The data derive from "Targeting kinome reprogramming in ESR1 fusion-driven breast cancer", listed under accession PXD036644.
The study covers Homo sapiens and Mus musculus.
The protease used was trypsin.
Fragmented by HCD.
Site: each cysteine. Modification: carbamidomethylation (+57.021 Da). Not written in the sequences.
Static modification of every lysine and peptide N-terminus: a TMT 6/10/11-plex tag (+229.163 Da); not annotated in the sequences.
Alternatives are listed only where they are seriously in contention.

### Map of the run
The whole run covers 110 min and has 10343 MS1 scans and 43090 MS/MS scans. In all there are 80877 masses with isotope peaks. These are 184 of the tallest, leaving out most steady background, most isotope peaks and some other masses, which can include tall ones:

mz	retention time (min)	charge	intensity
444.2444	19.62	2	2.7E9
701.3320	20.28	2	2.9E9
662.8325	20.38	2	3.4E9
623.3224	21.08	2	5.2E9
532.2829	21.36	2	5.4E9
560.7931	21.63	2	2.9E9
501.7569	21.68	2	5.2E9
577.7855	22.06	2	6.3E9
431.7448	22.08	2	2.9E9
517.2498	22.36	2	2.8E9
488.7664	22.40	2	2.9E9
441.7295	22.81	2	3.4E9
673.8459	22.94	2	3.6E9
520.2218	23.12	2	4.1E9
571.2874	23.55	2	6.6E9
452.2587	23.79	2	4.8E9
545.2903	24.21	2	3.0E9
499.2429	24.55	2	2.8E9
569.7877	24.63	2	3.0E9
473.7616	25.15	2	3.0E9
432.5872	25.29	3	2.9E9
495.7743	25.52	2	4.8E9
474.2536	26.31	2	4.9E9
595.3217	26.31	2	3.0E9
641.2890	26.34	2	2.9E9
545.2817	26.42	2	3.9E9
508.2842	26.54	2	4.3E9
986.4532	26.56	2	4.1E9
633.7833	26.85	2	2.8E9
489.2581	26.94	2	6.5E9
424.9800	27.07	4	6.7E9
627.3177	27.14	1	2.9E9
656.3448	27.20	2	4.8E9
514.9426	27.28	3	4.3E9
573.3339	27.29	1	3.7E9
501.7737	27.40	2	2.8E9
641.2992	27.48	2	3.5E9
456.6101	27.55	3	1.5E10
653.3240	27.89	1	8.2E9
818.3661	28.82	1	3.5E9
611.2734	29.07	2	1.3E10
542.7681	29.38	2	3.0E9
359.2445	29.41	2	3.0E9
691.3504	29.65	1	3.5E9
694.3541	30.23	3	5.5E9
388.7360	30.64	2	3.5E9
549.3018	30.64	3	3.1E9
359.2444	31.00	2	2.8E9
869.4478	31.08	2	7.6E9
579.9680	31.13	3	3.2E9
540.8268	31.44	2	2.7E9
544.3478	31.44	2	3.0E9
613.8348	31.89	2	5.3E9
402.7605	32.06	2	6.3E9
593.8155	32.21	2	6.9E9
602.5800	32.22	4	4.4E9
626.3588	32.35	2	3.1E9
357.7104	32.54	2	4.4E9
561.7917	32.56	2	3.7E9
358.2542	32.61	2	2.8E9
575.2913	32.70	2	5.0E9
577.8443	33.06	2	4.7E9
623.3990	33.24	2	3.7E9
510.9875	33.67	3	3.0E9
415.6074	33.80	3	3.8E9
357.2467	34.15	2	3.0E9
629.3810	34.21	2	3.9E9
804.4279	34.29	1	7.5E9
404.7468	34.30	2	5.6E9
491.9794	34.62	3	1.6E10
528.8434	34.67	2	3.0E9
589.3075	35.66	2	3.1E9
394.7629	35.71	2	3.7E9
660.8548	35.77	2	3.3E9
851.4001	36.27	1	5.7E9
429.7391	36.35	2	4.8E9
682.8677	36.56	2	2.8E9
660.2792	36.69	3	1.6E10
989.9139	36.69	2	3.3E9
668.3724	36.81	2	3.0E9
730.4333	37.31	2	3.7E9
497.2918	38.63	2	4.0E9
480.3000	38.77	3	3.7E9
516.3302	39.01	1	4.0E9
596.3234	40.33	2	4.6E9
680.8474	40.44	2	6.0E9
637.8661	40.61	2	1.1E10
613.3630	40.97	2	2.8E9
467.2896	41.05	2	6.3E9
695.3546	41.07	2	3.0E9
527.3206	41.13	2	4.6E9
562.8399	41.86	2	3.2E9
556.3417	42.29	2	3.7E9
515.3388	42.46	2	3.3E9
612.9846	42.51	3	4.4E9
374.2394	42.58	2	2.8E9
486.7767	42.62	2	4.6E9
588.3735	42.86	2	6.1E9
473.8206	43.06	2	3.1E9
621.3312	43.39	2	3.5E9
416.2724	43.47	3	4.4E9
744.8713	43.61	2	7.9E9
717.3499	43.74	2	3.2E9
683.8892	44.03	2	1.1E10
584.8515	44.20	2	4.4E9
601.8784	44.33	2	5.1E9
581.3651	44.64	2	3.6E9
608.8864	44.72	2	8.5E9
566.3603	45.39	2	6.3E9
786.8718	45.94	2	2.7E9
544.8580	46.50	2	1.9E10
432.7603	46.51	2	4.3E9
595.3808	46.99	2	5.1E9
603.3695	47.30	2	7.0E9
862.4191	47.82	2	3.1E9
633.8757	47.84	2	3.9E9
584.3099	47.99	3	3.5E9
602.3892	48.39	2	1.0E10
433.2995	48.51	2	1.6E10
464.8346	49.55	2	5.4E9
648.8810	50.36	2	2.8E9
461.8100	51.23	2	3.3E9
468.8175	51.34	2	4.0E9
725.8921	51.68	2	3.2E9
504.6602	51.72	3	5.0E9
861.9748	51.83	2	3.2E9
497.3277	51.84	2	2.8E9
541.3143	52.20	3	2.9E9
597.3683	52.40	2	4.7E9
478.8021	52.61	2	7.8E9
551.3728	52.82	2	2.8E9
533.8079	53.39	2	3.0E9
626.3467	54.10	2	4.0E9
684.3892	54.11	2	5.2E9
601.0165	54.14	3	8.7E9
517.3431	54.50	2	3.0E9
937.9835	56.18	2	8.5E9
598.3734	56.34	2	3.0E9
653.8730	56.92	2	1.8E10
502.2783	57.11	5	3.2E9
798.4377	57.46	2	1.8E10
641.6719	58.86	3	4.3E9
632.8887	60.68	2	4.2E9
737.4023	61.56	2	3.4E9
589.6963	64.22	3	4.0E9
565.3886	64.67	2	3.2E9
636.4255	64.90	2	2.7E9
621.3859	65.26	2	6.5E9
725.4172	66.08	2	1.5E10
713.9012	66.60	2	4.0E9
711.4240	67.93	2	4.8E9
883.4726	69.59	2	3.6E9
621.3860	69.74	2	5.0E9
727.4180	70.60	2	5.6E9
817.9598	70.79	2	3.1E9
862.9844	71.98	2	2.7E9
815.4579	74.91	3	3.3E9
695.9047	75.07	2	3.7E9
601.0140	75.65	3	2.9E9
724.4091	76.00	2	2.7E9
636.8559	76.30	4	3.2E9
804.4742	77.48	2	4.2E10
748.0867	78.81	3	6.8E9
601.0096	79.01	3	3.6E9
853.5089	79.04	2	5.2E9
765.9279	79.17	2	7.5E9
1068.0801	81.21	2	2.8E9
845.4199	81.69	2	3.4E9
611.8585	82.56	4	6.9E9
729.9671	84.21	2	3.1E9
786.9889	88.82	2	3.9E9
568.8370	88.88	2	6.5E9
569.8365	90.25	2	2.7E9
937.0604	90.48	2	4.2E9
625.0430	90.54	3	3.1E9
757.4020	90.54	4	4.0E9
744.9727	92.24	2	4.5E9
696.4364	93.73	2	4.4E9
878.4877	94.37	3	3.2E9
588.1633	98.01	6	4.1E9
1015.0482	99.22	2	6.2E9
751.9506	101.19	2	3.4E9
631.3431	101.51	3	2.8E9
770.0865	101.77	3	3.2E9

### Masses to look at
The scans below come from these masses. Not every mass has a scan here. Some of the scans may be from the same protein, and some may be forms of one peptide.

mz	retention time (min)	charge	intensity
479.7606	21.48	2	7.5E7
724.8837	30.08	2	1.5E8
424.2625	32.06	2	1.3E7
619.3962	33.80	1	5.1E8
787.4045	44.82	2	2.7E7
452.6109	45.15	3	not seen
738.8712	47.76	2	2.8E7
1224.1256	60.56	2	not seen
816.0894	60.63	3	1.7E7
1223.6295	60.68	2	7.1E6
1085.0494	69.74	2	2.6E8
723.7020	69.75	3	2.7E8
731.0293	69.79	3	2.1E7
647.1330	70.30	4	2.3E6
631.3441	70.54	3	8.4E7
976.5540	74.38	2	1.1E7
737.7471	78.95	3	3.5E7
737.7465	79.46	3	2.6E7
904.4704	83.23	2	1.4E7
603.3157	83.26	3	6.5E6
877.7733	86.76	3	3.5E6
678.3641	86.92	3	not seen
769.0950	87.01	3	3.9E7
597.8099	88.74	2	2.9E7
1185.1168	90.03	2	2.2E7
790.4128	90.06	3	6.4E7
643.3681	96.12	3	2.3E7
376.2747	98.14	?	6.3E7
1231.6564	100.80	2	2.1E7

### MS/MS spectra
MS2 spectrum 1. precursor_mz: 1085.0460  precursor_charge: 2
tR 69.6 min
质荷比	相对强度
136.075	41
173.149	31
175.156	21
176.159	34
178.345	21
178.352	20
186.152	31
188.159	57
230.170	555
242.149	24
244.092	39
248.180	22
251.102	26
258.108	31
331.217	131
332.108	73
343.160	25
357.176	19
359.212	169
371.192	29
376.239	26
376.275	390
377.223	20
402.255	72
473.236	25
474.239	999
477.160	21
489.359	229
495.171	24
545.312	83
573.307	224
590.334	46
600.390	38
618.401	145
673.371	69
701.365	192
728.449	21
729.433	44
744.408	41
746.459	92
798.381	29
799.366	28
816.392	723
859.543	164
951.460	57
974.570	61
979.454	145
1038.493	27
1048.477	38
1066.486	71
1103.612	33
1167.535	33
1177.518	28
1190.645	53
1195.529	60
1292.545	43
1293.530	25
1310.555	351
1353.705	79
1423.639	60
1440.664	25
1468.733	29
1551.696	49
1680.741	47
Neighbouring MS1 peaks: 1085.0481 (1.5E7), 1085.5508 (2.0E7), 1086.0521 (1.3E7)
ID: EDVQDYSEDLQEIK (0.99)
From: Mitochondrial proton/calcium exchanger protein (LETM1, O95202, Homo sapiens)
Labelled peaks: 136.075 imm Y, 230.170 cleaved tag, 242.149 internal LQ, 244.092 internal QD, 251.102 internal YS, 258.108 internal QE, 331.217 a1, 332.108 internal SED, 343.160 internal DVQ, 357.176 internal DLQ, 359.212 b1, 371.192 internal LQE, 376.275 y1, 474.239 b2, 489.359 y2, 495.171 internal DYSE, 545.312 a3, 573.307 b3, 600.390 y3-H2O, 618.401 y3, 673.371 a4, 701.365 b4, 728.449 y4-H2O, 729.433 y4-NH3, 746.459 y4, 798.381 b5-H2O, 799.366 b5-NH3, 816.392 b5, 859.543 y5, 951.460 a6, 974.570 y6, 979.454 b6, 1038.493 a7, 1048.477 b7-H2O, 1066.486 b7, 1103.612 y7, 1167.535 a8, 1177.518 b8-H2O, 1190.645 y8, 1195.529 b8, 1292.545 b9-H2O, 1293.530 b9-NH3, 1310.555 b9, 1353.705 y9, 1423.639 b10, 1468.733 y10, 1551.696 b11, 1680.741 b12

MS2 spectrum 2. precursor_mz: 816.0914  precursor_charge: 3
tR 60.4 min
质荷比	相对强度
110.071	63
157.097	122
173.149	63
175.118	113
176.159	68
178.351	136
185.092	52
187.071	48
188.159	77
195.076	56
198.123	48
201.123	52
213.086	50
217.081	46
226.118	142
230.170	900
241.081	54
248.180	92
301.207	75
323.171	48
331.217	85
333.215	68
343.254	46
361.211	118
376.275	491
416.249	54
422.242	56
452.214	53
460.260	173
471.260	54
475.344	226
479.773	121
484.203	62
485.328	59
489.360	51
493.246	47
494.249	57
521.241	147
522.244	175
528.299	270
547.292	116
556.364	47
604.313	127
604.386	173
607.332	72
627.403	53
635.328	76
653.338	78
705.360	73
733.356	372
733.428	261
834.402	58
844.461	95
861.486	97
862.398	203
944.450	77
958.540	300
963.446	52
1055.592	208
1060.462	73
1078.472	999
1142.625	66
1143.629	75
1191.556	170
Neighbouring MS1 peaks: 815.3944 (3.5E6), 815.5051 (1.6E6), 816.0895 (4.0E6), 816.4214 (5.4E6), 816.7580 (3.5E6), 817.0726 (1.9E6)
ID: TESGEETDLISPPQEEVK (0.99)
From: Trans-Golgi network integral membrane protein 2 (TGOLN2, O43493, Homo sapiens)
Labelled peaks: 157.097 internal SP-CO, 185.092 internal SP, 187.071 internal GE, 198.123 internal PQ-CO, 201.123 internal IS, 217.081 internal ES, 226.118 internal PQ, 230.170 cleaved tag, 323.171 internal PPQ, 331.217 b1, 376.275 y1, 422.242 y5-H2O²⁺, 452.214 internal PPQE, 460.260 b2, 471.260 y6-NH3²⁺, 475.344 y2, 479.773 y6²⁺, 484.203 internal PQEE, 528.299 y7²⁺, 547.292 b3, 604.313 b4, 604.386 y3, 705.360 a5, 733.356 b5, 733.428 y4, 834.402 a6, 844.461 y5-NH3, 861.486 y5, 862.398 b6, 958.540 y6, 963.446 b7, 1055.592 y7, 1060.462 b8-H2O, 1078.472 b8, 1142.625 y8, 1143.629 y8+i, 1191.556 b9

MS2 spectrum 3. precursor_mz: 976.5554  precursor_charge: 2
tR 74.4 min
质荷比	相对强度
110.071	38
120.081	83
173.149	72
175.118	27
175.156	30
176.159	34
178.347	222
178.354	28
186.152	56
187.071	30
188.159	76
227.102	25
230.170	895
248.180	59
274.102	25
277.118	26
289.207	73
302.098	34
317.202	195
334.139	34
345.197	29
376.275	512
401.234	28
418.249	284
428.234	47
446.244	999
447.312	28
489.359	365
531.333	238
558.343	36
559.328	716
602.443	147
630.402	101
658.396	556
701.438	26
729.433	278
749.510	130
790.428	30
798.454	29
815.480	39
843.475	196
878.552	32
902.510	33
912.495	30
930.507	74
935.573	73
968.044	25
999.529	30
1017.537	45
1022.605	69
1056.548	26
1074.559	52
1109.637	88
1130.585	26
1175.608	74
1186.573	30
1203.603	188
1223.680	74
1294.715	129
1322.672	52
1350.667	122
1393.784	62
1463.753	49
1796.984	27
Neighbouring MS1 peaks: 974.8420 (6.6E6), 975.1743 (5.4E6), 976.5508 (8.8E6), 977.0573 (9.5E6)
ID: SEIVANSSGEFILK (0.99)
From: Sentrin-specific protease 6 (SENP6, Q9GZR1, Homo sapiens)
Labelled peaks: 120.081 imm F, 187.071 internal GE, 230.170 cleaved tag, 274.102 internal SGE, 277.118 internal EF, 289.207 a1, 317.202 b1, 334.139 internal GEF, 376.275 y1, 418.249 a2, 428.234 b2-H2O, 446.244 b2, 489.359 y2, 531.333 a3, 559.328 b3, 602.443 y3, 630.402 a4, 658.396 b4, 701.438 a5, 729.433 b5, 749.510 y4, 815.480 a6, 843.475 b6, 878.552 y5, 902.510 a7, 912.495 b7-H2O, 930.507 b7, 935.573 y6, 968.044 precursor-NH3²⁺, 999.529 b8-H2O, 1017.537 b8, 1022.605 y7, 1056.548 b9-H2O, 1074.559 b9, 1109.637 y8, 1175.608 a10, 1186.573 b10-NH3, 1203.603 b10, 1223.680 y9, 1294.715 y10, 1322.672 a11, 1350.667 b11, 1393.784 y11, 1463.753 b12

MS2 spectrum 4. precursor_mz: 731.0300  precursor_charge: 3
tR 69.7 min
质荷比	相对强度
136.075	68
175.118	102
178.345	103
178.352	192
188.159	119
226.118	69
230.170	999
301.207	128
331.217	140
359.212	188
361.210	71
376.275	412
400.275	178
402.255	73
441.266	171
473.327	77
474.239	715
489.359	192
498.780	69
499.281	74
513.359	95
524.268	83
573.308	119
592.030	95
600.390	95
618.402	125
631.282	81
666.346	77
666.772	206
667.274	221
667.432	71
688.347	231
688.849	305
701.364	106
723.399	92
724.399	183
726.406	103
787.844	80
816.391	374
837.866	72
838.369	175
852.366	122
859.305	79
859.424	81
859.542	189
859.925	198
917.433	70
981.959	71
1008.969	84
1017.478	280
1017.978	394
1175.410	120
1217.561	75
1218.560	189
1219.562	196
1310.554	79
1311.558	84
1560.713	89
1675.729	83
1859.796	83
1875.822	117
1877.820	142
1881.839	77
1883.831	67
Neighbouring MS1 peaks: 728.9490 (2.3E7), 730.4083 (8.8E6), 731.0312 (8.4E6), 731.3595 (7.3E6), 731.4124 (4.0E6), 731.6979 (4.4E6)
ID: not identified

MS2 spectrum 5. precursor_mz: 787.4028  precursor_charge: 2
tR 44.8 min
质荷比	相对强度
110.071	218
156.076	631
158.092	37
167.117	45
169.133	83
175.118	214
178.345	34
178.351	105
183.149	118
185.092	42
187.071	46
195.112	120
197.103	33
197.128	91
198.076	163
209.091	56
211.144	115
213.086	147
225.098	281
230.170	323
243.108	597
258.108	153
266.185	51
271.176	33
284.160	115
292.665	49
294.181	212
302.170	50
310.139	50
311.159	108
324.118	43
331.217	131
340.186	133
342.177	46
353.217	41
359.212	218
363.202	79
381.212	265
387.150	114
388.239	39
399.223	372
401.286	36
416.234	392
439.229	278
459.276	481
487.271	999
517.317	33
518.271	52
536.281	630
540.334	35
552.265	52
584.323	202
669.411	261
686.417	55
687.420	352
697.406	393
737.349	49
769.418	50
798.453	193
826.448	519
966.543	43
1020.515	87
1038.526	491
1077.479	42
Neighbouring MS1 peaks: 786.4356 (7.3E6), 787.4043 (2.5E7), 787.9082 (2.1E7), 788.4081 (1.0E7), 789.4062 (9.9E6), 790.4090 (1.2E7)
ID: EGAPIEPDPPVSH (0.99)
From: Serine/threonine-protein phosphatase PGAM5, mitochondrial (PGAM5, Q96HS1, Homo sapiens)
Labelled peaks: 110.071 imm H, 156.076 y1, 167.117 internal PP-CO, 169.133 internal PV-CO, 183.149 internal PI-CO, 185.092 internal PD-CO, 195.112 internal PP, 197.128 internal PV, 211.144 internal PI, 213.086 internal PD, 225.098 y2-H2O, 230.170 cleaved tag, 243.108 y2, 284.160 internal PVS, 294.181 internal PPV, 310.139 internal PDP, 331.217 a1, 340.186 internal PIE, 342.177 y3, 359.212 b1, 381.212 internal PPVS, 388.239 a2, 416.234 b2, 439.229 y4, 459.276 a3, 487.271 b3, 518.271 y5-H2O, 536.281 y5, 552.265 internal PIEPD, 584.323 b4, 669.411 a5, 697.406 b5, 798.453 a6, 826.448 b6, 1020.515 b8-H2O, 1038.526 b8

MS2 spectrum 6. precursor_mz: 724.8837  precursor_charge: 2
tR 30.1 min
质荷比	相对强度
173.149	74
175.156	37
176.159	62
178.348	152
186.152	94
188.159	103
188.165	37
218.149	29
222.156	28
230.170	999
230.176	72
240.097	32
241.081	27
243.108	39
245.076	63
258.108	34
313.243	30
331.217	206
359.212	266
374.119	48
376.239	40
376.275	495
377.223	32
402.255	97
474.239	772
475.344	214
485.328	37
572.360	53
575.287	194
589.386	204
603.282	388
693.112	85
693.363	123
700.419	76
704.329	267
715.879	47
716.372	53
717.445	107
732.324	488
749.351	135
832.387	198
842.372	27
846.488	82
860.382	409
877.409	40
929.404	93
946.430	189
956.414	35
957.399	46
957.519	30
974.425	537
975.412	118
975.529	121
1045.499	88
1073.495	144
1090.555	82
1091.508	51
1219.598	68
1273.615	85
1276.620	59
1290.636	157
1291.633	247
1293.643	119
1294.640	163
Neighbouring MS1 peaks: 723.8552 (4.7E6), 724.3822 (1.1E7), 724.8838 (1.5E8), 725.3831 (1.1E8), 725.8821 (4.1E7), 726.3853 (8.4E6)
ID: EDEEQNVK (0.99)
From: Coiled-coil domain-containing protein 93 (CCDC93, Q567U6, Homo sapiens)
Labelled peaks: 230.170 cleaved tag, 240.097 internal EQ-H2O, 243.108 internal QN, 245.076 internal DE, 258.108 internal EQ, 331.217 a1, 359.212 b1, 374.119 internal DEE, 376.275 y1, 474.239 b2, 475.344 y2, 572.360 y3-NH3, 575.287 a3, 589.386 y3, 603.282 b3, 700.419 y4-NH3, 704.329 a4, 715.879 precursor-H2O²⁺, 716.372 precursor-NH3²⁺, 717.445 y4, 732.324 b4, 832.387 a5, 842.372 b5-H2O, 846.488 y5, 860.382 b5, 946.430 a6, 956.414 b6-H2O, 957.399 b6-NH3, 957.519 y6-H2O, 974.425 b6, 975.529 y6, 1045.499 a7, 1073.495 b7, 1090.555 y7

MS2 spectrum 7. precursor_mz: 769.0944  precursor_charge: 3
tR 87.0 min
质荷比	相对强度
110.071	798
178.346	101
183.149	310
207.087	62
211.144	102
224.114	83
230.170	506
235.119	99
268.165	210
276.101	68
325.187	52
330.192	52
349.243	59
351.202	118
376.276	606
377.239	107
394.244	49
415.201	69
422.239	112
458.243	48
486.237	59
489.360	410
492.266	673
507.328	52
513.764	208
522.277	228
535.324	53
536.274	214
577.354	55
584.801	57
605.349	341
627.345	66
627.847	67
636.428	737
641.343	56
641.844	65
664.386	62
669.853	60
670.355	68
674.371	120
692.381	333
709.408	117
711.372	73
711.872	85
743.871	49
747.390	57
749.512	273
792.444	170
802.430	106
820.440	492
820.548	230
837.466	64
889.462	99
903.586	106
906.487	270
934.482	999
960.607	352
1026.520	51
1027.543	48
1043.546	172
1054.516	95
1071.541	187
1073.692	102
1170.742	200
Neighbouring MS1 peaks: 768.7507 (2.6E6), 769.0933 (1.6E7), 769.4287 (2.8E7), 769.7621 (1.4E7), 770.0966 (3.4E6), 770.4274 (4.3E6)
ID: FDLSQNHPLGM[+15.9949]AIFLK (0.99)
From: Fatty acid synthase (FASN, P49327, Homo sapiens)
Labelled peaks: 110.071 imm H, 183.149 internal PL-CO, 211.144 internal PL, 230.170 cleaved tag, 235.119 internal HP, 268.165 internal PLG, 276.101 internal GM[+15.9949]A, 349.243 a1, 376.276 y1, 377.239 b1, 415.201 internal PLGM[+15.9949], 486.237 internal PLGM[+15.9949]A, 489.360 y2, 492.266 b2, 536.274 b7²⁺, 577.354 a3, 584.801 b8²⁺, 605.349 b3, 636.428 y3, 641.343 b9²⁺, 641.844 b9²⁺+i, 664.386 a4, 669.853 b10²⁺, 670.355 b10²⁺+i, 674.371 b4-H2O, 692.381 b4, 749.512 y4, 792.444 a5, 802.430 b5-H2O, 820.440 b5, 820.548 y5, 903.586 y6-CH4SO, 906.487 a6, 934.482 b6, 960.607 y7-CH4SO, 1043.546 a7, 1054.516 b7-NH3, 1071.541 b7, 1073.692 y8-CH4SO, 1170.742 y9-CH4SO

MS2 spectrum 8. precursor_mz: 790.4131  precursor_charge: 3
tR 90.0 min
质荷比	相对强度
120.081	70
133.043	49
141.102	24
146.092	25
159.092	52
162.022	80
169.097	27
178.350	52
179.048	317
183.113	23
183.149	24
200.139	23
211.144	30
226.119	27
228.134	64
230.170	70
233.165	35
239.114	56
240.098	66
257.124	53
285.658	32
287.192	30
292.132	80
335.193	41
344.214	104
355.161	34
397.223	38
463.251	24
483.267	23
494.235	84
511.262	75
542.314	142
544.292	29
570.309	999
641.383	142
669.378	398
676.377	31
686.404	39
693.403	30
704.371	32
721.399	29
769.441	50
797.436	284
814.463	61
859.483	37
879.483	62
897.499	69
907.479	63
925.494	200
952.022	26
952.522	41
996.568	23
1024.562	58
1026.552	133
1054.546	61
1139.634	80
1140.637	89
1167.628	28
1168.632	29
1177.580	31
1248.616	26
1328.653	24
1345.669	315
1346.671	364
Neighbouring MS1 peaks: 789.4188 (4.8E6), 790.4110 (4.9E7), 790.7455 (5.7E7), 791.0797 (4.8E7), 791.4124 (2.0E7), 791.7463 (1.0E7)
ID: GGPEVQQVPAGERPLWFIC (0.99)
From: Fatty acid synthase (FASN, P49327, Homo sapiens)
Labelled peaks: 120.081 imm F, 133.043 imm C(cam), 141.102 internal PA-CO, 159.092 imm W, 169.097 internal PA, 179.048 y1, 183.149 internal PL-CO, 200.139 internal VQ-CO, 211.144 internal PL, 226.119 internal PAG, 228.134 internal VQ, 230.170 cleaved tag, 257.124 internal QQ, 287.192 b1, 292.132 y2, 344.214 b2, 355.161 internal PAGE, 397.223 internal PLW, 511.262 internal PAGER, 542.314 a4, 544.292 internal PLWF, 570.309 b4, 641.383 a5, 669.378 b5, 769.441 a6, 797.436 b6, 897.499 a7, 907.479 b7-H2O, 925.494 b7, 996.568 a8, 1024.562 b8, 1177.580 y9, 1248.616 y10, 1328.653 y11-NH3, 1345.669 y11, 1346.671 y11+i

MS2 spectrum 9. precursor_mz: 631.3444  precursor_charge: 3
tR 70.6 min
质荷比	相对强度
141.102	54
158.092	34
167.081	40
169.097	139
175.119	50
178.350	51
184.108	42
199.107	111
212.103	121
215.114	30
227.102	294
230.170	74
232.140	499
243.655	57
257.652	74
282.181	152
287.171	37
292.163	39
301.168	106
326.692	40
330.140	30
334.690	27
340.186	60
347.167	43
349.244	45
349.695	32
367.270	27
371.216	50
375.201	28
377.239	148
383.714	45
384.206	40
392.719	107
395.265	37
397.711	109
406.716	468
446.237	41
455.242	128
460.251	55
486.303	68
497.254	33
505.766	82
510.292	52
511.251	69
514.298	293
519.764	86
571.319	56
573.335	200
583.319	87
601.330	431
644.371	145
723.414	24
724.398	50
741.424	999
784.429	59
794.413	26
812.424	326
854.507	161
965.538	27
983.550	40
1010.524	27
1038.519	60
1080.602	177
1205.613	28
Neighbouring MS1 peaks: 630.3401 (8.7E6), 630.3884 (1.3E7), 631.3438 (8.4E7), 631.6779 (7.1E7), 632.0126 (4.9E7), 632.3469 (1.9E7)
ID: FHSPNPEIPALLDGR (0.99)
From: Fatty acid synthase (FASN, P49327, Homo sapiens)
Labelled peaks: 141.102 internal PA-CO, 158.092 y1-NH3, 169.097 internal PA, 175.119 y1, 184.108 internal PN-CO, 199.107 internal PE-CO, 212.103 internal PN, 215.114 y2-NH3, 227.102 internal PE, 230.170 cleaved tag, 232.140 y2, 257.652 b2²⁺, 282.181 internal IPA, 287.171 y5²⁺, 292.163 b3-H2O²⁺, 301.168 b3²⁺, 330.140 y3-NH3, 340.186 internal PEI, 347.167 y3, 349.244 a1, 349.695 b4²⁺, 371.216 y7²⁺, 377.239 b1, 395.265 internal IPAL, 397.711 b5-H2O²⁺, 406.716 b5²⁺, 446.237 b6-H2O²⁺, 455.242 b6²⁺, 460.251 y4, 486.303 a2, 510.292 internal PALLD, 511.251 b7-NH3²⁺, 514.298 b2, 519.764 b7²⁺, 573.335 y5, 583.319 b3-H2O, 601.330 b3, 644.371 y6, 723.414 y7-H2O, 724.398 y7-NH3, 741.424 y7, 784.429 a5, 794.413 b5-H2O, 812.424 b5, 854.507 y8, 965.538 y9-H2O, 983.550 y9, 1010.524 a7, 1038.519 b7, 1080.602 y10

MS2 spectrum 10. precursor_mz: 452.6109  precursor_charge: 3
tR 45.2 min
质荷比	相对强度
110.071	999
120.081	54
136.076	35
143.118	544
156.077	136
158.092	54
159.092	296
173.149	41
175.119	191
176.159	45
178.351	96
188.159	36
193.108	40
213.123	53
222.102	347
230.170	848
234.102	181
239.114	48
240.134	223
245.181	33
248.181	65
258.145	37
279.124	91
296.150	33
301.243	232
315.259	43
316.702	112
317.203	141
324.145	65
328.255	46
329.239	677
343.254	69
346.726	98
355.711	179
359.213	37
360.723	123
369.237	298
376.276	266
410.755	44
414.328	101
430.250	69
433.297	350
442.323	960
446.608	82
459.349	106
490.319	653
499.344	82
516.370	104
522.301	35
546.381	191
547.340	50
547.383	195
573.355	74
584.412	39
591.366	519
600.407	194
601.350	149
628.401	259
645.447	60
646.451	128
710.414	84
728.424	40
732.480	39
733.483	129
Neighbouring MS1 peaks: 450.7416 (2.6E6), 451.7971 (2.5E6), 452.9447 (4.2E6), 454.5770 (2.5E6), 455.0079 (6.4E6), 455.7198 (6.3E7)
ID: VLWHTGGK (0.99)
From: Fatty acid synthase (FASN, P49327, Homo sapiens)
Labelled peaks: 110.071 imm H, 159.092 imm W, 230.170 cleaved tag, 239.114 internal HT, 296.150 internal WH-CO, 301.243 a1, 324.145 internal WH, 329.239 b1, 355.711 y5-H2O²⁺, 376.276 y1, 414.328 a2, 433.297 y2, 442.323 b2, 446.608 precursor-H2O³⁺, 490.319 y3, 573.355 y4-H2O, 591.366 y4, 600.407 a3, 628.401 b3, 710.414 y5-H2O, 728.424 y5

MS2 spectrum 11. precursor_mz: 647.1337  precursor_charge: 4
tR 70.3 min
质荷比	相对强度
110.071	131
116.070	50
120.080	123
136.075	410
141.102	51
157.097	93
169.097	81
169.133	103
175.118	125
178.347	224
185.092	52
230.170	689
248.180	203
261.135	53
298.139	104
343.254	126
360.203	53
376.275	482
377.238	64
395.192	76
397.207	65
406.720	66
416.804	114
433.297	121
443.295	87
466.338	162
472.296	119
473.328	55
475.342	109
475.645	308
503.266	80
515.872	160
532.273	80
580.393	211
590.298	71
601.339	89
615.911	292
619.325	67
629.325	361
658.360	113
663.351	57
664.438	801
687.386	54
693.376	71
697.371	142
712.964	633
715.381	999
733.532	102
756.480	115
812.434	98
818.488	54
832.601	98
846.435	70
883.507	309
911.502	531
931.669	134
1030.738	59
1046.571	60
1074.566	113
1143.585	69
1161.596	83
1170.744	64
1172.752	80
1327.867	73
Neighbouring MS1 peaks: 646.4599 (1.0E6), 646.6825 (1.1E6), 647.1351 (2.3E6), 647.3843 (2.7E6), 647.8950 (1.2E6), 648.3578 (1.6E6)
ID: LEEGGPVYSPPAEVVVKK (0.99)
From: Mitochondrial proton/calcium exchanger protein (LETM1, O95202, Homo sapiens)
Labelled peaks: 136.075 imm Y, 141.102 internal PA-CO, 157.097 internal SP-CO, 169.097 internal PA, 185.092 internal SP, 230.170 cleaved tag, 298.139 internal PAE, 343.254 b1, 376.275 y1, 395.192 internal PPAE, 397.207 internal PAEV, 416.804 y3²⁺, 443.295 y8³⁺, 466.338 y4²⁺, 472.296 b2, 475.645 y9³⁺, 515.872 y5²⁺, 580.393 y6²⁺, 601.339 b3, 615.911 y7²⁺, 658.360 b4, 664.438 y8²⁺, 687.386 a5, 697.371 b5-H2O, 712.964 y9²⁺, 715.381 b5, 733.532 y2, 756.480 y10²⁺, 812.434 b6, 832.601 y3, 883.507 a7, 911.502 b7, 931.669 y4, 1030.738 y5, 1046.571 a8, 1074.566 b8, 1143.585 b9-H2O, 1161.596 b9, 1327.867 y8

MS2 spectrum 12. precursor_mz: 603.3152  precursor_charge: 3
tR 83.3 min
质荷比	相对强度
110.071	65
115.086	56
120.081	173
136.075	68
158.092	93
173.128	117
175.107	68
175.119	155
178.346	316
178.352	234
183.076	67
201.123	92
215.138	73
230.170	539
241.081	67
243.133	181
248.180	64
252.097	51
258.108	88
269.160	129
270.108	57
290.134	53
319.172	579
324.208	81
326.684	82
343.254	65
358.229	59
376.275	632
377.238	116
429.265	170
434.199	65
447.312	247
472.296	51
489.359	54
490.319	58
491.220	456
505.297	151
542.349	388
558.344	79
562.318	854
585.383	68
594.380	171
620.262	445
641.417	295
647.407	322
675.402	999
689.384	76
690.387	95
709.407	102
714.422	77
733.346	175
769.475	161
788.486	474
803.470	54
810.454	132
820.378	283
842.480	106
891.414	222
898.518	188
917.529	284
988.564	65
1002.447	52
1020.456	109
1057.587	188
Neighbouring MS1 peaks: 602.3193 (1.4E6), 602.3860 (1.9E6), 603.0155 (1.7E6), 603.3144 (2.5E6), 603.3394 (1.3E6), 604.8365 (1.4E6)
ID: FQGILEASLEGDSGR (0.99)
From: Fatty acid synthase (FASN, P49327, Homo sapiens)
Labelled peaks: 120.081 imm F, 158.092 y1-NH3, 173.128 internal SL-CO, 175.119 y1, 201.123 internal SL, 215.138 internal LE-CO, 230.170 cleaved tag, 243.133 internal LE, 319.172 y3, 377.238 b1, 434.199 y4, 491.220 y5, 505.297 b2, 562.318 b3, 620.262 y6, 647.407 a4, 675.402 b4, 733.346 y7, 788.486 b5, 820.378 y8, 891.414 y9, 917.529 b6, 988.564 b7, 1002.447 y10-H2O, 1020.456 y10, 1057.587 b8-H2O

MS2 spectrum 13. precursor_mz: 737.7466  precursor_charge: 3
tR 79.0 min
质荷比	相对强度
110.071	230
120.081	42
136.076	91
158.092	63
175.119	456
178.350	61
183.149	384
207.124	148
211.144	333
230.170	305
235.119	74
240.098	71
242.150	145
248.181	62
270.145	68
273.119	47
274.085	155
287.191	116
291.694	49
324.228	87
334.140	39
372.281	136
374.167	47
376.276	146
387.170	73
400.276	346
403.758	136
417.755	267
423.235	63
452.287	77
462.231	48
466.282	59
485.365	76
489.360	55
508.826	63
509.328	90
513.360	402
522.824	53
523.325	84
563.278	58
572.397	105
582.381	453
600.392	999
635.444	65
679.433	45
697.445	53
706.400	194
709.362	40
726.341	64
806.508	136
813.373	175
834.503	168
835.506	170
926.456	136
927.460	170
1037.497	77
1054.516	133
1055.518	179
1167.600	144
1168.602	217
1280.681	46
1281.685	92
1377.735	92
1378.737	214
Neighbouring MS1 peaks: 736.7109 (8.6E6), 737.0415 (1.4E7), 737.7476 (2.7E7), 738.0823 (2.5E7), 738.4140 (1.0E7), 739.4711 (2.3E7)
ID: GLLSPHPLLQLSYTATDR (0.99)
From: Fatty acid synthase (FASN, P49327, Homo sapiens)
Labelled peaks: 110.071 imm H, 136.076 imm Y, 158.092 y1-NH3, 175.119 y1, 183.149 internal PL-CO, 207.124 internal PH-CO, 211.144 internal PL, 230.170 cleaved tag, 235.119 internal PH, 242.150 internal LQ, 273.119 y2-NH3, 287.191 b1, 324.228 internal PLL, 372.281 a2, 374.167 y3-NH3, 400.276 b2, 417.755 b6²⁺, 452.287 internal PLLQ, 462.231 y4, 466.282 b7²⁺, 485.365 a3, 513.360 b3, 522.824 b8²⁺, 563.278 y5, 572.397 a4, 582.381 b4-H2O, 600.392 b4, 679.433 b5-H2O, 697.445 b5, 726.341 y6, 806.508 a6, 813.373 y7, 834.503 b6, 835.506 b6+i, 926.456 y8, 1037.497 y9-NH3, 1054.516 y9, 1167.600 y10, 1280.681 y11, 1377.735 y12

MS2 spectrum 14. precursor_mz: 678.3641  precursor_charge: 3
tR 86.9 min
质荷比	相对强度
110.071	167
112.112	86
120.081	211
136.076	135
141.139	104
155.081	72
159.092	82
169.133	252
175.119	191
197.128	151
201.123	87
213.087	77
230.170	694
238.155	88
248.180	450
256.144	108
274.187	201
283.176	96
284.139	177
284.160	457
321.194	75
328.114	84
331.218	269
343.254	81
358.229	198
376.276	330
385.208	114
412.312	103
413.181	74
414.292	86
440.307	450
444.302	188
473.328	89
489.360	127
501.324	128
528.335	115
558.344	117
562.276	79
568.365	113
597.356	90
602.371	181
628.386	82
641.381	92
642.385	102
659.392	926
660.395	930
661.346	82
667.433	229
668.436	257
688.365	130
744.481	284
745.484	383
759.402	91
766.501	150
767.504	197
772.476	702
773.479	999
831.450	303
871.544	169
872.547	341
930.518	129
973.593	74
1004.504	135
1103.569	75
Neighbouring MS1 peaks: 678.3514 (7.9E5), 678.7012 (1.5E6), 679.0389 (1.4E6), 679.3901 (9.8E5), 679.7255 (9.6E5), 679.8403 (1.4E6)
ID: AINCATSGVVGLVNCLR (0.90)
From: Fatty acid synthase (FASN, P49327, Homo sapiens)
Labelled peaks: 175.119 y1, 230.170 cleaved tag, 414.292 b2, 528.335 b3, 562.276 y4, 661.346 y5, 688.365 b4, 759.402 b5, 831.450 y7, 930.518 y8, 1004.504 b8, 1103.569 b9

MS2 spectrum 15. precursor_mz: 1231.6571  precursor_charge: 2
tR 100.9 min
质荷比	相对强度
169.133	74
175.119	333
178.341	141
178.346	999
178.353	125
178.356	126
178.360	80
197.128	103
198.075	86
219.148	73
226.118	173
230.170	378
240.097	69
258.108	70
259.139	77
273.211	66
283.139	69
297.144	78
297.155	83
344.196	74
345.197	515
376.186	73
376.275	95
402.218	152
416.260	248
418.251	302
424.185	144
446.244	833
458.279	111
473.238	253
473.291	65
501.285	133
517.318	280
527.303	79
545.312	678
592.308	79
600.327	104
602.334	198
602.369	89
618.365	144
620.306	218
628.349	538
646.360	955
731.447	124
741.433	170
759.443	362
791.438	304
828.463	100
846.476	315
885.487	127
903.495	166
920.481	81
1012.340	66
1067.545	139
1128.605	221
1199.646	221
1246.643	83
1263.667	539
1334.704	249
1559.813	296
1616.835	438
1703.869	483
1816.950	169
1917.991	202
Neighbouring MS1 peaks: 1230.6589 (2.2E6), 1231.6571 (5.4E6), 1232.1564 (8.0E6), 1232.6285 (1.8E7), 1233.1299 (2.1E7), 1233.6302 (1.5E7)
ID: DTVTISGPQAPVFEFVEQLR (0.99)
From: Fatty acid synthase (FASN, P49327, Homo sapiens)
Labelled peaks: 169.133 internal PV-CO, 175.119 y1, 197.128 internal PV, 226.118 internal PQ, 230.170 cleaved tag, 240.097 internal EQ-H2O, 258.108 internal EQ, 283.139 internal GPQ, 297.155 internal PQA, 344.196 internal PVF, 345.197 b1, 376.186 internal VFE, 416.260 y3, 418.251 a2, 424.185 internal FEF, 446.244 b2, 473.238 internal PVFE, 517.318 a3, 527.303 b3-H2O, 545.312 b3, 618.365 a4, 620.306 internal PVFEF, 628.349 b4-H2O, 646.360 b4, 731.447 a5, 741.433 b5-H2O, 759.443 b5, 791.438 y6, 828.463 b6-H2O, 846.476 b6, 885.487 b7-H2O, 903.495 b7, 920.481 y7, 1067.545 y8, 1128.605 b9, 1199.646 b10, 1246.643 y10-NH3, 1263.667 y10, 1334.704 y11, 1559.813 y13, 1616.835 y14, 1703.869 y15, 1816.950 y16

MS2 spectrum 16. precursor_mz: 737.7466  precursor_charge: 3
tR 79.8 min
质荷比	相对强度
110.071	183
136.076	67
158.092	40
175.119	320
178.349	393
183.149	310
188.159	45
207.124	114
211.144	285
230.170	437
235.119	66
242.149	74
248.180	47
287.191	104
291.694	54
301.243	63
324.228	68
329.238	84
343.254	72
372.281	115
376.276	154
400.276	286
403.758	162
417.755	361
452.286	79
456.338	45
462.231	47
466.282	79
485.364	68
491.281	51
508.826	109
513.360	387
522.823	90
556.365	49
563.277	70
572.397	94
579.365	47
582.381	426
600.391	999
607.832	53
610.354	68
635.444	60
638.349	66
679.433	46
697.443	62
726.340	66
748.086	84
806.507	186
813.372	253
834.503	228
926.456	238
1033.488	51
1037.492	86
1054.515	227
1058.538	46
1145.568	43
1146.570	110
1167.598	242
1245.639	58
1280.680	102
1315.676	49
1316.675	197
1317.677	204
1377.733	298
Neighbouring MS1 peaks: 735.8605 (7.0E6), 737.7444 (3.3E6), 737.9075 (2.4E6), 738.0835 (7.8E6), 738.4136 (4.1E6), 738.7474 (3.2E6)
Same precursor as scan 13. Recurring here: that scan's y5, y6, y7, y8, y9, y10, y11 and y12.
ID: GLLSPHPLLQLSYTATDR (0.99)
From: Fatty acid synthase (FASN, P49327, Homo sapiens)
Labelled peaks: 110.071 imm H, 136.076 imm Y, 158.092 y1-NH3, 175.119 y1, 183.149 internal PL-CO, 207.124 internal PH-CO, 211.144 internal PL, 230.170 cleaved tag, 235.119 internal PH, 242.149 internal LQ, 287.191 b1, 324.228 internal PLL, 372.281 a2, 400.276 b2, 417.755 b6²⁺, 452.286 internal PLLQ, 462.231 y4, 466.282 b7²⁺, 485.364 a3, 513.360 b3, 522.823 b8²⁺, 563.277 y5, 572.397 a4, 579.365 b9²⁺, 582.381 b4-H2O, 600.391 b4, 679.433 b5-H2O, 697.443 b5, 726.340 y6, 806.507 a6, 813.372 y7, 834.503 b6, 926.456 y8, 1037.492 y9-NH3, 1054.515 y9, 1167.598 y10, 1280.680 y11, 1377.733 y12

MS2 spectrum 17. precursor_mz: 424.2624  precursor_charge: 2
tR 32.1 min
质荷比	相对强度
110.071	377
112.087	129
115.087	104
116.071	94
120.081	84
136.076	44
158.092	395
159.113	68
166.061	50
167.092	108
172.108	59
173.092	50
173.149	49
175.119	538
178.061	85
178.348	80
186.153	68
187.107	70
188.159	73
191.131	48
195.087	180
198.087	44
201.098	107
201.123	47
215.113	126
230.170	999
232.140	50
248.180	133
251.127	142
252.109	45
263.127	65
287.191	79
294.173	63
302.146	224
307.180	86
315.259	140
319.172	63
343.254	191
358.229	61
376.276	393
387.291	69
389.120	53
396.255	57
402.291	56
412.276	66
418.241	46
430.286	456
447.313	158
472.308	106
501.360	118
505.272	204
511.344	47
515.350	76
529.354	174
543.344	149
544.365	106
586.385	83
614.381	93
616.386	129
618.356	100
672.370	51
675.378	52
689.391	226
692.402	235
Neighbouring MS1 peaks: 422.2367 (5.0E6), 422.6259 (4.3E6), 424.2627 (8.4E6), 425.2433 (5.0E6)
ID: unassigned

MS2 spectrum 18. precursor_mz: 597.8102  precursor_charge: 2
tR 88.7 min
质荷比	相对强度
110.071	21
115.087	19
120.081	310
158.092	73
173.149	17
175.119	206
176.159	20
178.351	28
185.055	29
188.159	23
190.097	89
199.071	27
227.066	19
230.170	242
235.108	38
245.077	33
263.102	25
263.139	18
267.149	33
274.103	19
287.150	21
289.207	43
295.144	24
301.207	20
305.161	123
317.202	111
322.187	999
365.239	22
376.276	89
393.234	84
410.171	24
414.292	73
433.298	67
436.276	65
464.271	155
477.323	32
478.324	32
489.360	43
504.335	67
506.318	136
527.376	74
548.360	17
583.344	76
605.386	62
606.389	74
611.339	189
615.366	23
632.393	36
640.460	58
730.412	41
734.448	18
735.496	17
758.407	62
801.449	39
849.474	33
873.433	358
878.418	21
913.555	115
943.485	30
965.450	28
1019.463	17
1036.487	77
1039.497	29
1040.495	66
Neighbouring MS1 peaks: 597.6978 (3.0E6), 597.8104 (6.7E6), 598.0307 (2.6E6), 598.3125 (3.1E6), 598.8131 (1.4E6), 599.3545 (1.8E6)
ID: SFFFDFR (0.98)
From: Fatty acid synthase (FASN, P49327, Homo sapiens)
Labelled peaks: 120.081 imm F, 158.092 y1-NH3, 175.119 y1, 230.170 cleaved tag, 235.108 internal FD-CO, 263.102 internal FD, 267.149 internal FF-CO, 289.207 a1, 295.144 internal FF, 305.161 y2-NH3, 317.202 b1, 322.187 y2, 410.171 internal FFD, 436.276 a2, 464.271 b2, 583.344 a3, 611.339 b3, 730.412 a4, 758.407 b4, 873.433 b5, 878.418 y6

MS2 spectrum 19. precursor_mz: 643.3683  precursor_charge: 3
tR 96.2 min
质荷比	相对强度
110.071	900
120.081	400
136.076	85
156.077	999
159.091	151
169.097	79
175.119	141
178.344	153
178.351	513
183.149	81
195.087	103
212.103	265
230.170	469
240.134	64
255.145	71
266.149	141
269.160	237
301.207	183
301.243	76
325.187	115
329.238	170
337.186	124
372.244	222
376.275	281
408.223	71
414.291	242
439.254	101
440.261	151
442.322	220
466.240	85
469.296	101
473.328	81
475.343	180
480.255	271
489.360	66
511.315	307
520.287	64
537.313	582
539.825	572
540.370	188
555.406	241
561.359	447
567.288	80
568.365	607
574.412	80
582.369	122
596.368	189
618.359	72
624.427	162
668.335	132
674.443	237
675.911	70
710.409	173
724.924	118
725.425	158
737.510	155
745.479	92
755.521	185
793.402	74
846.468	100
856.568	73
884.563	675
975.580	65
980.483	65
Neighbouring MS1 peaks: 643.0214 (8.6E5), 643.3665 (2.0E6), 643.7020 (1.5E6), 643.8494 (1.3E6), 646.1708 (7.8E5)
ID: VLLSLEHGLWAPNLH (0.99)
From: Fatty acid synthase (FASN, P49327, Homo sapiens)
Labelled peaks: 110.071 imm H, 156.077 y1, 159.091 imm W, 169.097 internal AP, 195.087 internal HG, 212.103 internal PN, 230.170 cleaved tag, 269.160 y2, 301.243 a1, 325.187 internal PNL, 329.238 b1, 442.322 b2, 480.255 y4, 511.315 b7²⁺, 539.825 b8²⁺, 555.406 b3, 596.368 b9²⁺, 624.427 b4-H2O, 724.924 b11²⁺, 725.425 b11²⁺+i, 737.510 b5-H2O, 755.521 b5, 856.568 a6, 884.563 b6

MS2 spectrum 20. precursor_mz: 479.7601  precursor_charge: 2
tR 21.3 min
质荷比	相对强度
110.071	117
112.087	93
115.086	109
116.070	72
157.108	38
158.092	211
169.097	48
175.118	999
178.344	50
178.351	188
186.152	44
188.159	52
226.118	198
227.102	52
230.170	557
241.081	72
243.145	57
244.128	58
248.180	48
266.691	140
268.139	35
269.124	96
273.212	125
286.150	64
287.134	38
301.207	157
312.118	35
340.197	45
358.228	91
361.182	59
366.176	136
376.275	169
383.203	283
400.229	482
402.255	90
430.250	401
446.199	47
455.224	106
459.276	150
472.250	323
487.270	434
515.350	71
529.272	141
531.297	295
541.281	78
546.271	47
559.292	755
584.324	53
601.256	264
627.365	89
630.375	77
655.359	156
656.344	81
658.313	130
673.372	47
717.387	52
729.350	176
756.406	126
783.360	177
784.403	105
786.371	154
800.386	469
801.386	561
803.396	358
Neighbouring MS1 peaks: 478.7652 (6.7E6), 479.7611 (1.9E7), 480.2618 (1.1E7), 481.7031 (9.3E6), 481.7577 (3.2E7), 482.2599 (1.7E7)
ID: AGEPAER (0.99)
From: Transcription initiation factor TFIID subunit 10 (TAF10, Q12962, Homo sapiens)
Labelled peaks: 112.087 imm R-NH3, 157.108 y1-H2O, 158.092 y1-NH3, 175.118 y1, 230.170 cleaved tag, 273.212 a1, 286.150 y2-H2O, 287.134 y2-NH3, 301.207 b1, 358.228 b2, 455.224 y4-NH3, 459.276 a3, 472.250 y4, 487.270 b3, 584.324 b4, 627.365 a5, 655.359 b5, 658.313 y6, 756.406 a6, 784.403 b6

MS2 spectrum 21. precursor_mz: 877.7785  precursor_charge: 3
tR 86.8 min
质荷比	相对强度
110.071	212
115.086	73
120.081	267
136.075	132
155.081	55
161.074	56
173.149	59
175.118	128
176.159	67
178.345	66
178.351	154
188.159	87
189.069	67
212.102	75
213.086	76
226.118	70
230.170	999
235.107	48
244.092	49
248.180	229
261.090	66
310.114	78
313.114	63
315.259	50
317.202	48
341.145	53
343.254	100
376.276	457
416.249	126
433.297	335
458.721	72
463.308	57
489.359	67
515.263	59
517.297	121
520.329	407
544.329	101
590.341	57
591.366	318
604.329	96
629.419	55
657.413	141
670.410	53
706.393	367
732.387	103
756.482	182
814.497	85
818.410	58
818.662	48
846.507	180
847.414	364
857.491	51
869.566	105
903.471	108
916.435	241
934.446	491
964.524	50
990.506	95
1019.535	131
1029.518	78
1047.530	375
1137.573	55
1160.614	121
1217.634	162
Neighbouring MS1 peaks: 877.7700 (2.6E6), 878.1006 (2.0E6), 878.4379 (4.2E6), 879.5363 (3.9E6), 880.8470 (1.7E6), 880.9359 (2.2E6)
ID: WTSQDSLLGMEFSGRDASGK isolated at M+1 (0.99)
From: Fatty acid synthase (FASN, P49327, Homo sapiens)
Labelled peaks: 120.081 imm F, 161.074 internal GM-CO, 189.069 internal GM, 230.170 cleaved tag, 235.107 internal FS, 244.092 internal QD, 261.090 internal ME, 376.276 y1, 416.249 b1, 433.297 y2, 517.297 b2, 520.329 y3, 591.366 y4, 604.329 b3, 706.393 y5, 732.387 b4, 847.414 b5, 916.435 b6-H2O, 934.446 b6, 1019.535 a7, 1029.518 b7-H2O, 1047.530 b7, 1160.614 b8, 1217.634 b9

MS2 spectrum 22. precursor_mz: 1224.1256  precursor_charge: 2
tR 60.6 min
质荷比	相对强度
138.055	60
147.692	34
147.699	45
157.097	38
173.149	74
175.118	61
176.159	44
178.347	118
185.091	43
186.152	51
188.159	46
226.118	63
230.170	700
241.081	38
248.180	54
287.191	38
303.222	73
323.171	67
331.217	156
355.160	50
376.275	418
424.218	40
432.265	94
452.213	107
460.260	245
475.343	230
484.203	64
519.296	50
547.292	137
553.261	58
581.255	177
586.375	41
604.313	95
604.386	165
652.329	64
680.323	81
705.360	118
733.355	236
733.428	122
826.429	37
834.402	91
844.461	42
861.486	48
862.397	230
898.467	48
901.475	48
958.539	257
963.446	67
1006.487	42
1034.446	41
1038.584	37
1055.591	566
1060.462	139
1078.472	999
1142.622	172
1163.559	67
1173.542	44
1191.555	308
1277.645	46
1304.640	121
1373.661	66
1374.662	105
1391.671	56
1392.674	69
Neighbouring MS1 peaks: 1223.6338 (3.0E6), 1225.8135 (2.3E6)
ID: TESGEETDLISPPQEEVK isolated at M+1 (0.90)
From: Trans-Golgi network integral membrane protein 2 (TGOLN2, O43493, Homo sapiens)
Labelled peaks: 157.097 internal SP-CO, 185.091 internal SP, 226.118 internal PQ, 230.170 cleaved tag, 303.222 a1, 323.171 internal PPQ, 331.217 b1, 355.160 internal PQE, 376.275 y1, 432.265 a2, 452.213 internal PPQE, 460.260 b2, 475.343 y2, 484.203 internal PQEE, 519.296 a3, 547.292 b3, 581.255 internal PPQEE, 586.375 y3-H2O, 604.313 b4, 604.386 y3, 680.323 internal PPQEEV, 705.360 a5, 733.355 b5, 733.428 y4, 834.402 a6, 844.461 y5-NH3, 861.486 y5, 862.397 b6, 958.539 y6, 963.446 b7, 1055.591 y7, 1060.462 b8-H2O, 1078.472 b8, 1142.622 y8, 1163.559 a9, 1173.542 b9-H2O, 1191.555 b9, 1304.640 b10, 1373.661 b11-H2O, 1374.662 b11-H2O+i, 1391.671 b11, 1392.674 b11+i

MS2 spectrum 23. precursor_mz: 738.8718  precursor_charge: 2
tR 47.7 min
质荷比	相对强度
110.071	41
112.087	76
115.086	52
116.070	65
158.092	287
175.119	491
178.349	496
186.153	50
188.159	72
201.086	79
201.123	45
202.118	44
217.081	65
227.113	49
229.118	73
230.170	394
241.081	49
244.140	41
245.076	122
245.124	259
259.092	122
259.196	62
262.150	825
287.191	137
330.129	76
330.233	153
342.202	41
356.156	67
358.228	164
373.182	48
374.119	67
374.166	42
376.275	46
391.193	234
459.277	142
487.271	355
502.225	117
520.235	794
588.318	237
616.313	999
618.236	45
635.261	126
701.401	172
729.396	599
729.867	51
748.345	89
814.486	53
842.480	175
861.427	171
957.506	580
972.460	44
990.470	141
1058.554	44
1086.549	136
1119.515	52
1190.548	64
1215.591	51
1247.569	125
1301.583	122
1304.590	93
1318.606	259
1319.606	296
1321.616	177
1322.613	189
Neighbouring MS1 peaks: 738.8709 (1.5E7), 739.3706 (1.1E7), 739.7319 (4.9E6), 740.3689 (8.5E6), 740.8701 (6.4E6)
ID: GAEELLDEESR (0.99)
From: Coiled-coil domain-containing protein 93 (CCDC93, Q567U6, Homo sapiens)
Labelled peaks: 112.087 imm R-NH3, 158.092 y1-NH3, 175.119 y1, 201.086 internal AE, 201.123 internal LD-CO, 217.081 internal ES, 229.118 internal LD, 230.170 cleaved tag, 241.081 internal EE-H2O, 244.140 y2-H2O, 245.076 internal DE, 245.124 y2-NH3, 259.092 internal EE, 259.196 a1, 262.150 y2, 287.191 b1, 330.129 internal AEE, 330.233 a2, 342.202 internal LLD, 358.228 b2, 373.182 y3-H2O, 374.119 internal DEE, 374.166 y3-NH3, 391.193 y3, 459.277 a3, 487.271 b3, 502.225 y4-H2O, 520.235 y4, 588.318 a4, 616.313 b4, 618.236 y5-NH3, 635.261 y5, 701.401 a5, 729.396 b5, 729.867 precursor-H2O²⁺, 748.345 y6, 814.486 a6, 842.480 b6, 861.427 y7, 957.506 b7, 972.460 y8-H2O, 990.470 y8, 1058.554 a8, 1086.549 b8, 1119.515 y9, 1190.548 y10, 1215.591 b9

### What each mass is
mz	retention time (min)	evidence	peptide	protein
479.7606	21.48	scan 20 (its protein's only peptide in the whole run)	AGEPAER	TAF10 (rests on one peptide)
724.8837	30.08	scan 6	EDEEQNVK	CCDC93
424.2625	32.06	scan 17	unknown	-
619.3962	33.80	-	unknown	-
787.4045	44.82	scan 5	EGAPIEPDPPVSH	PGAM5
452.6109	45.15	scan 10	VLWHTGGK	FASN
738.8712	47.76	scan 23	GAEELLDEESR	CCDC93
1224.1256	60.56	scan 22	TESGEETDLISPPQEEVK isolated at M+1	TGOLN2
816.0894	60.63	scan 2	TESGEETDLISPPQEEVK	TGOLN2
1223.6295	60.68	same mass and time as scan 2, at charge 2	TESGEETDLISPPQEEVK	TGOLN2
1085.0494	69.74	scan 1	EDVQDYSEDLQEIK	LETM1
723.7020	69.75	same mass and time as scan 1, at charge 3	EDVQDYSEDLQEIK	LETM1
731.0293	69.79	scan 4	unknown	-
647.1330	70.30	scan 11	LEEGGPVYSPPAEVVVKK	LETM1
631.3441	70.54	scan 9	FHSPNPEIPALLDGR	FASN
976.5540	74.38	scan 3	SEIVANSSGEFILK	SENP6
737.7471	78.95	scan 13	GLLSPHPLLQLSYTATDR	FASN
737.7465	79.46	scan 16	GLLSPHPLLQLSYTATDR	FASN
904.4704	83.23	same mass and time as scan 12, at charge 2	FQGILEASLEGDSGR	FASN
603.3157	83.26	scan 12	FQGILEASLEGDSGR	FASN
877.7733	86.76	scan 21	WTSQDSLLGMEFSGRDASGK isolated at M+1	FASN
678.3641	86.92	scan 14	AINCATSGVVGLVNCLR	FASN
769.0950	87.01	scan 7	FDLSQNHPLGM[+15.9949]AIFLK	FASN
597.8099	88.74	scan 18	SFFFDFR	FASN
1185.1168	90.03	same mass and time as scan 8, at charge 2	GGPEVQQVPAGERPLWFIC	FASN
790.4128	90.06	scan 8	GGPEVQQVPAGERPLWFIC	FASN
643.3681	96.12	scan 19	VLLSLEHGLWAPNLH	FASN
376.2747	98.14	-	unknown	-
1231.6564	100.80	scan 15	DTVTISGPQAPVFEFVEQLR	FASN

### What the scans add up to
- Scans 1 and 11: 2 peptides of Mitochondrial proton/calcium exchanger protein (LETM1, O95202, Homo sapiens). These scans cover residues 134-151 and 574-587 of its 739 residues.
- Scans 6 and 23: 2 peptides of Coiled-coil domain-containing protein 93 (CCDC93, Q567U6, Homo sapiens). These scans cover residues 19-26 and 187-197 of its 631 residues.
- Scans 7, 8, 9, 10, 12, 13, 14, 15, 16, 18, 19 and 21: 11 peptides of Fatty acid synthase (FASN, P49327, Homo sapiens). These scans cover residues 145-151, 344-373, 478-496, 647-666, 1005-1019, 1258-1275, 1445-1461, 1592-1611, 1732-1739 and 1772-1787 of its 2511 residues.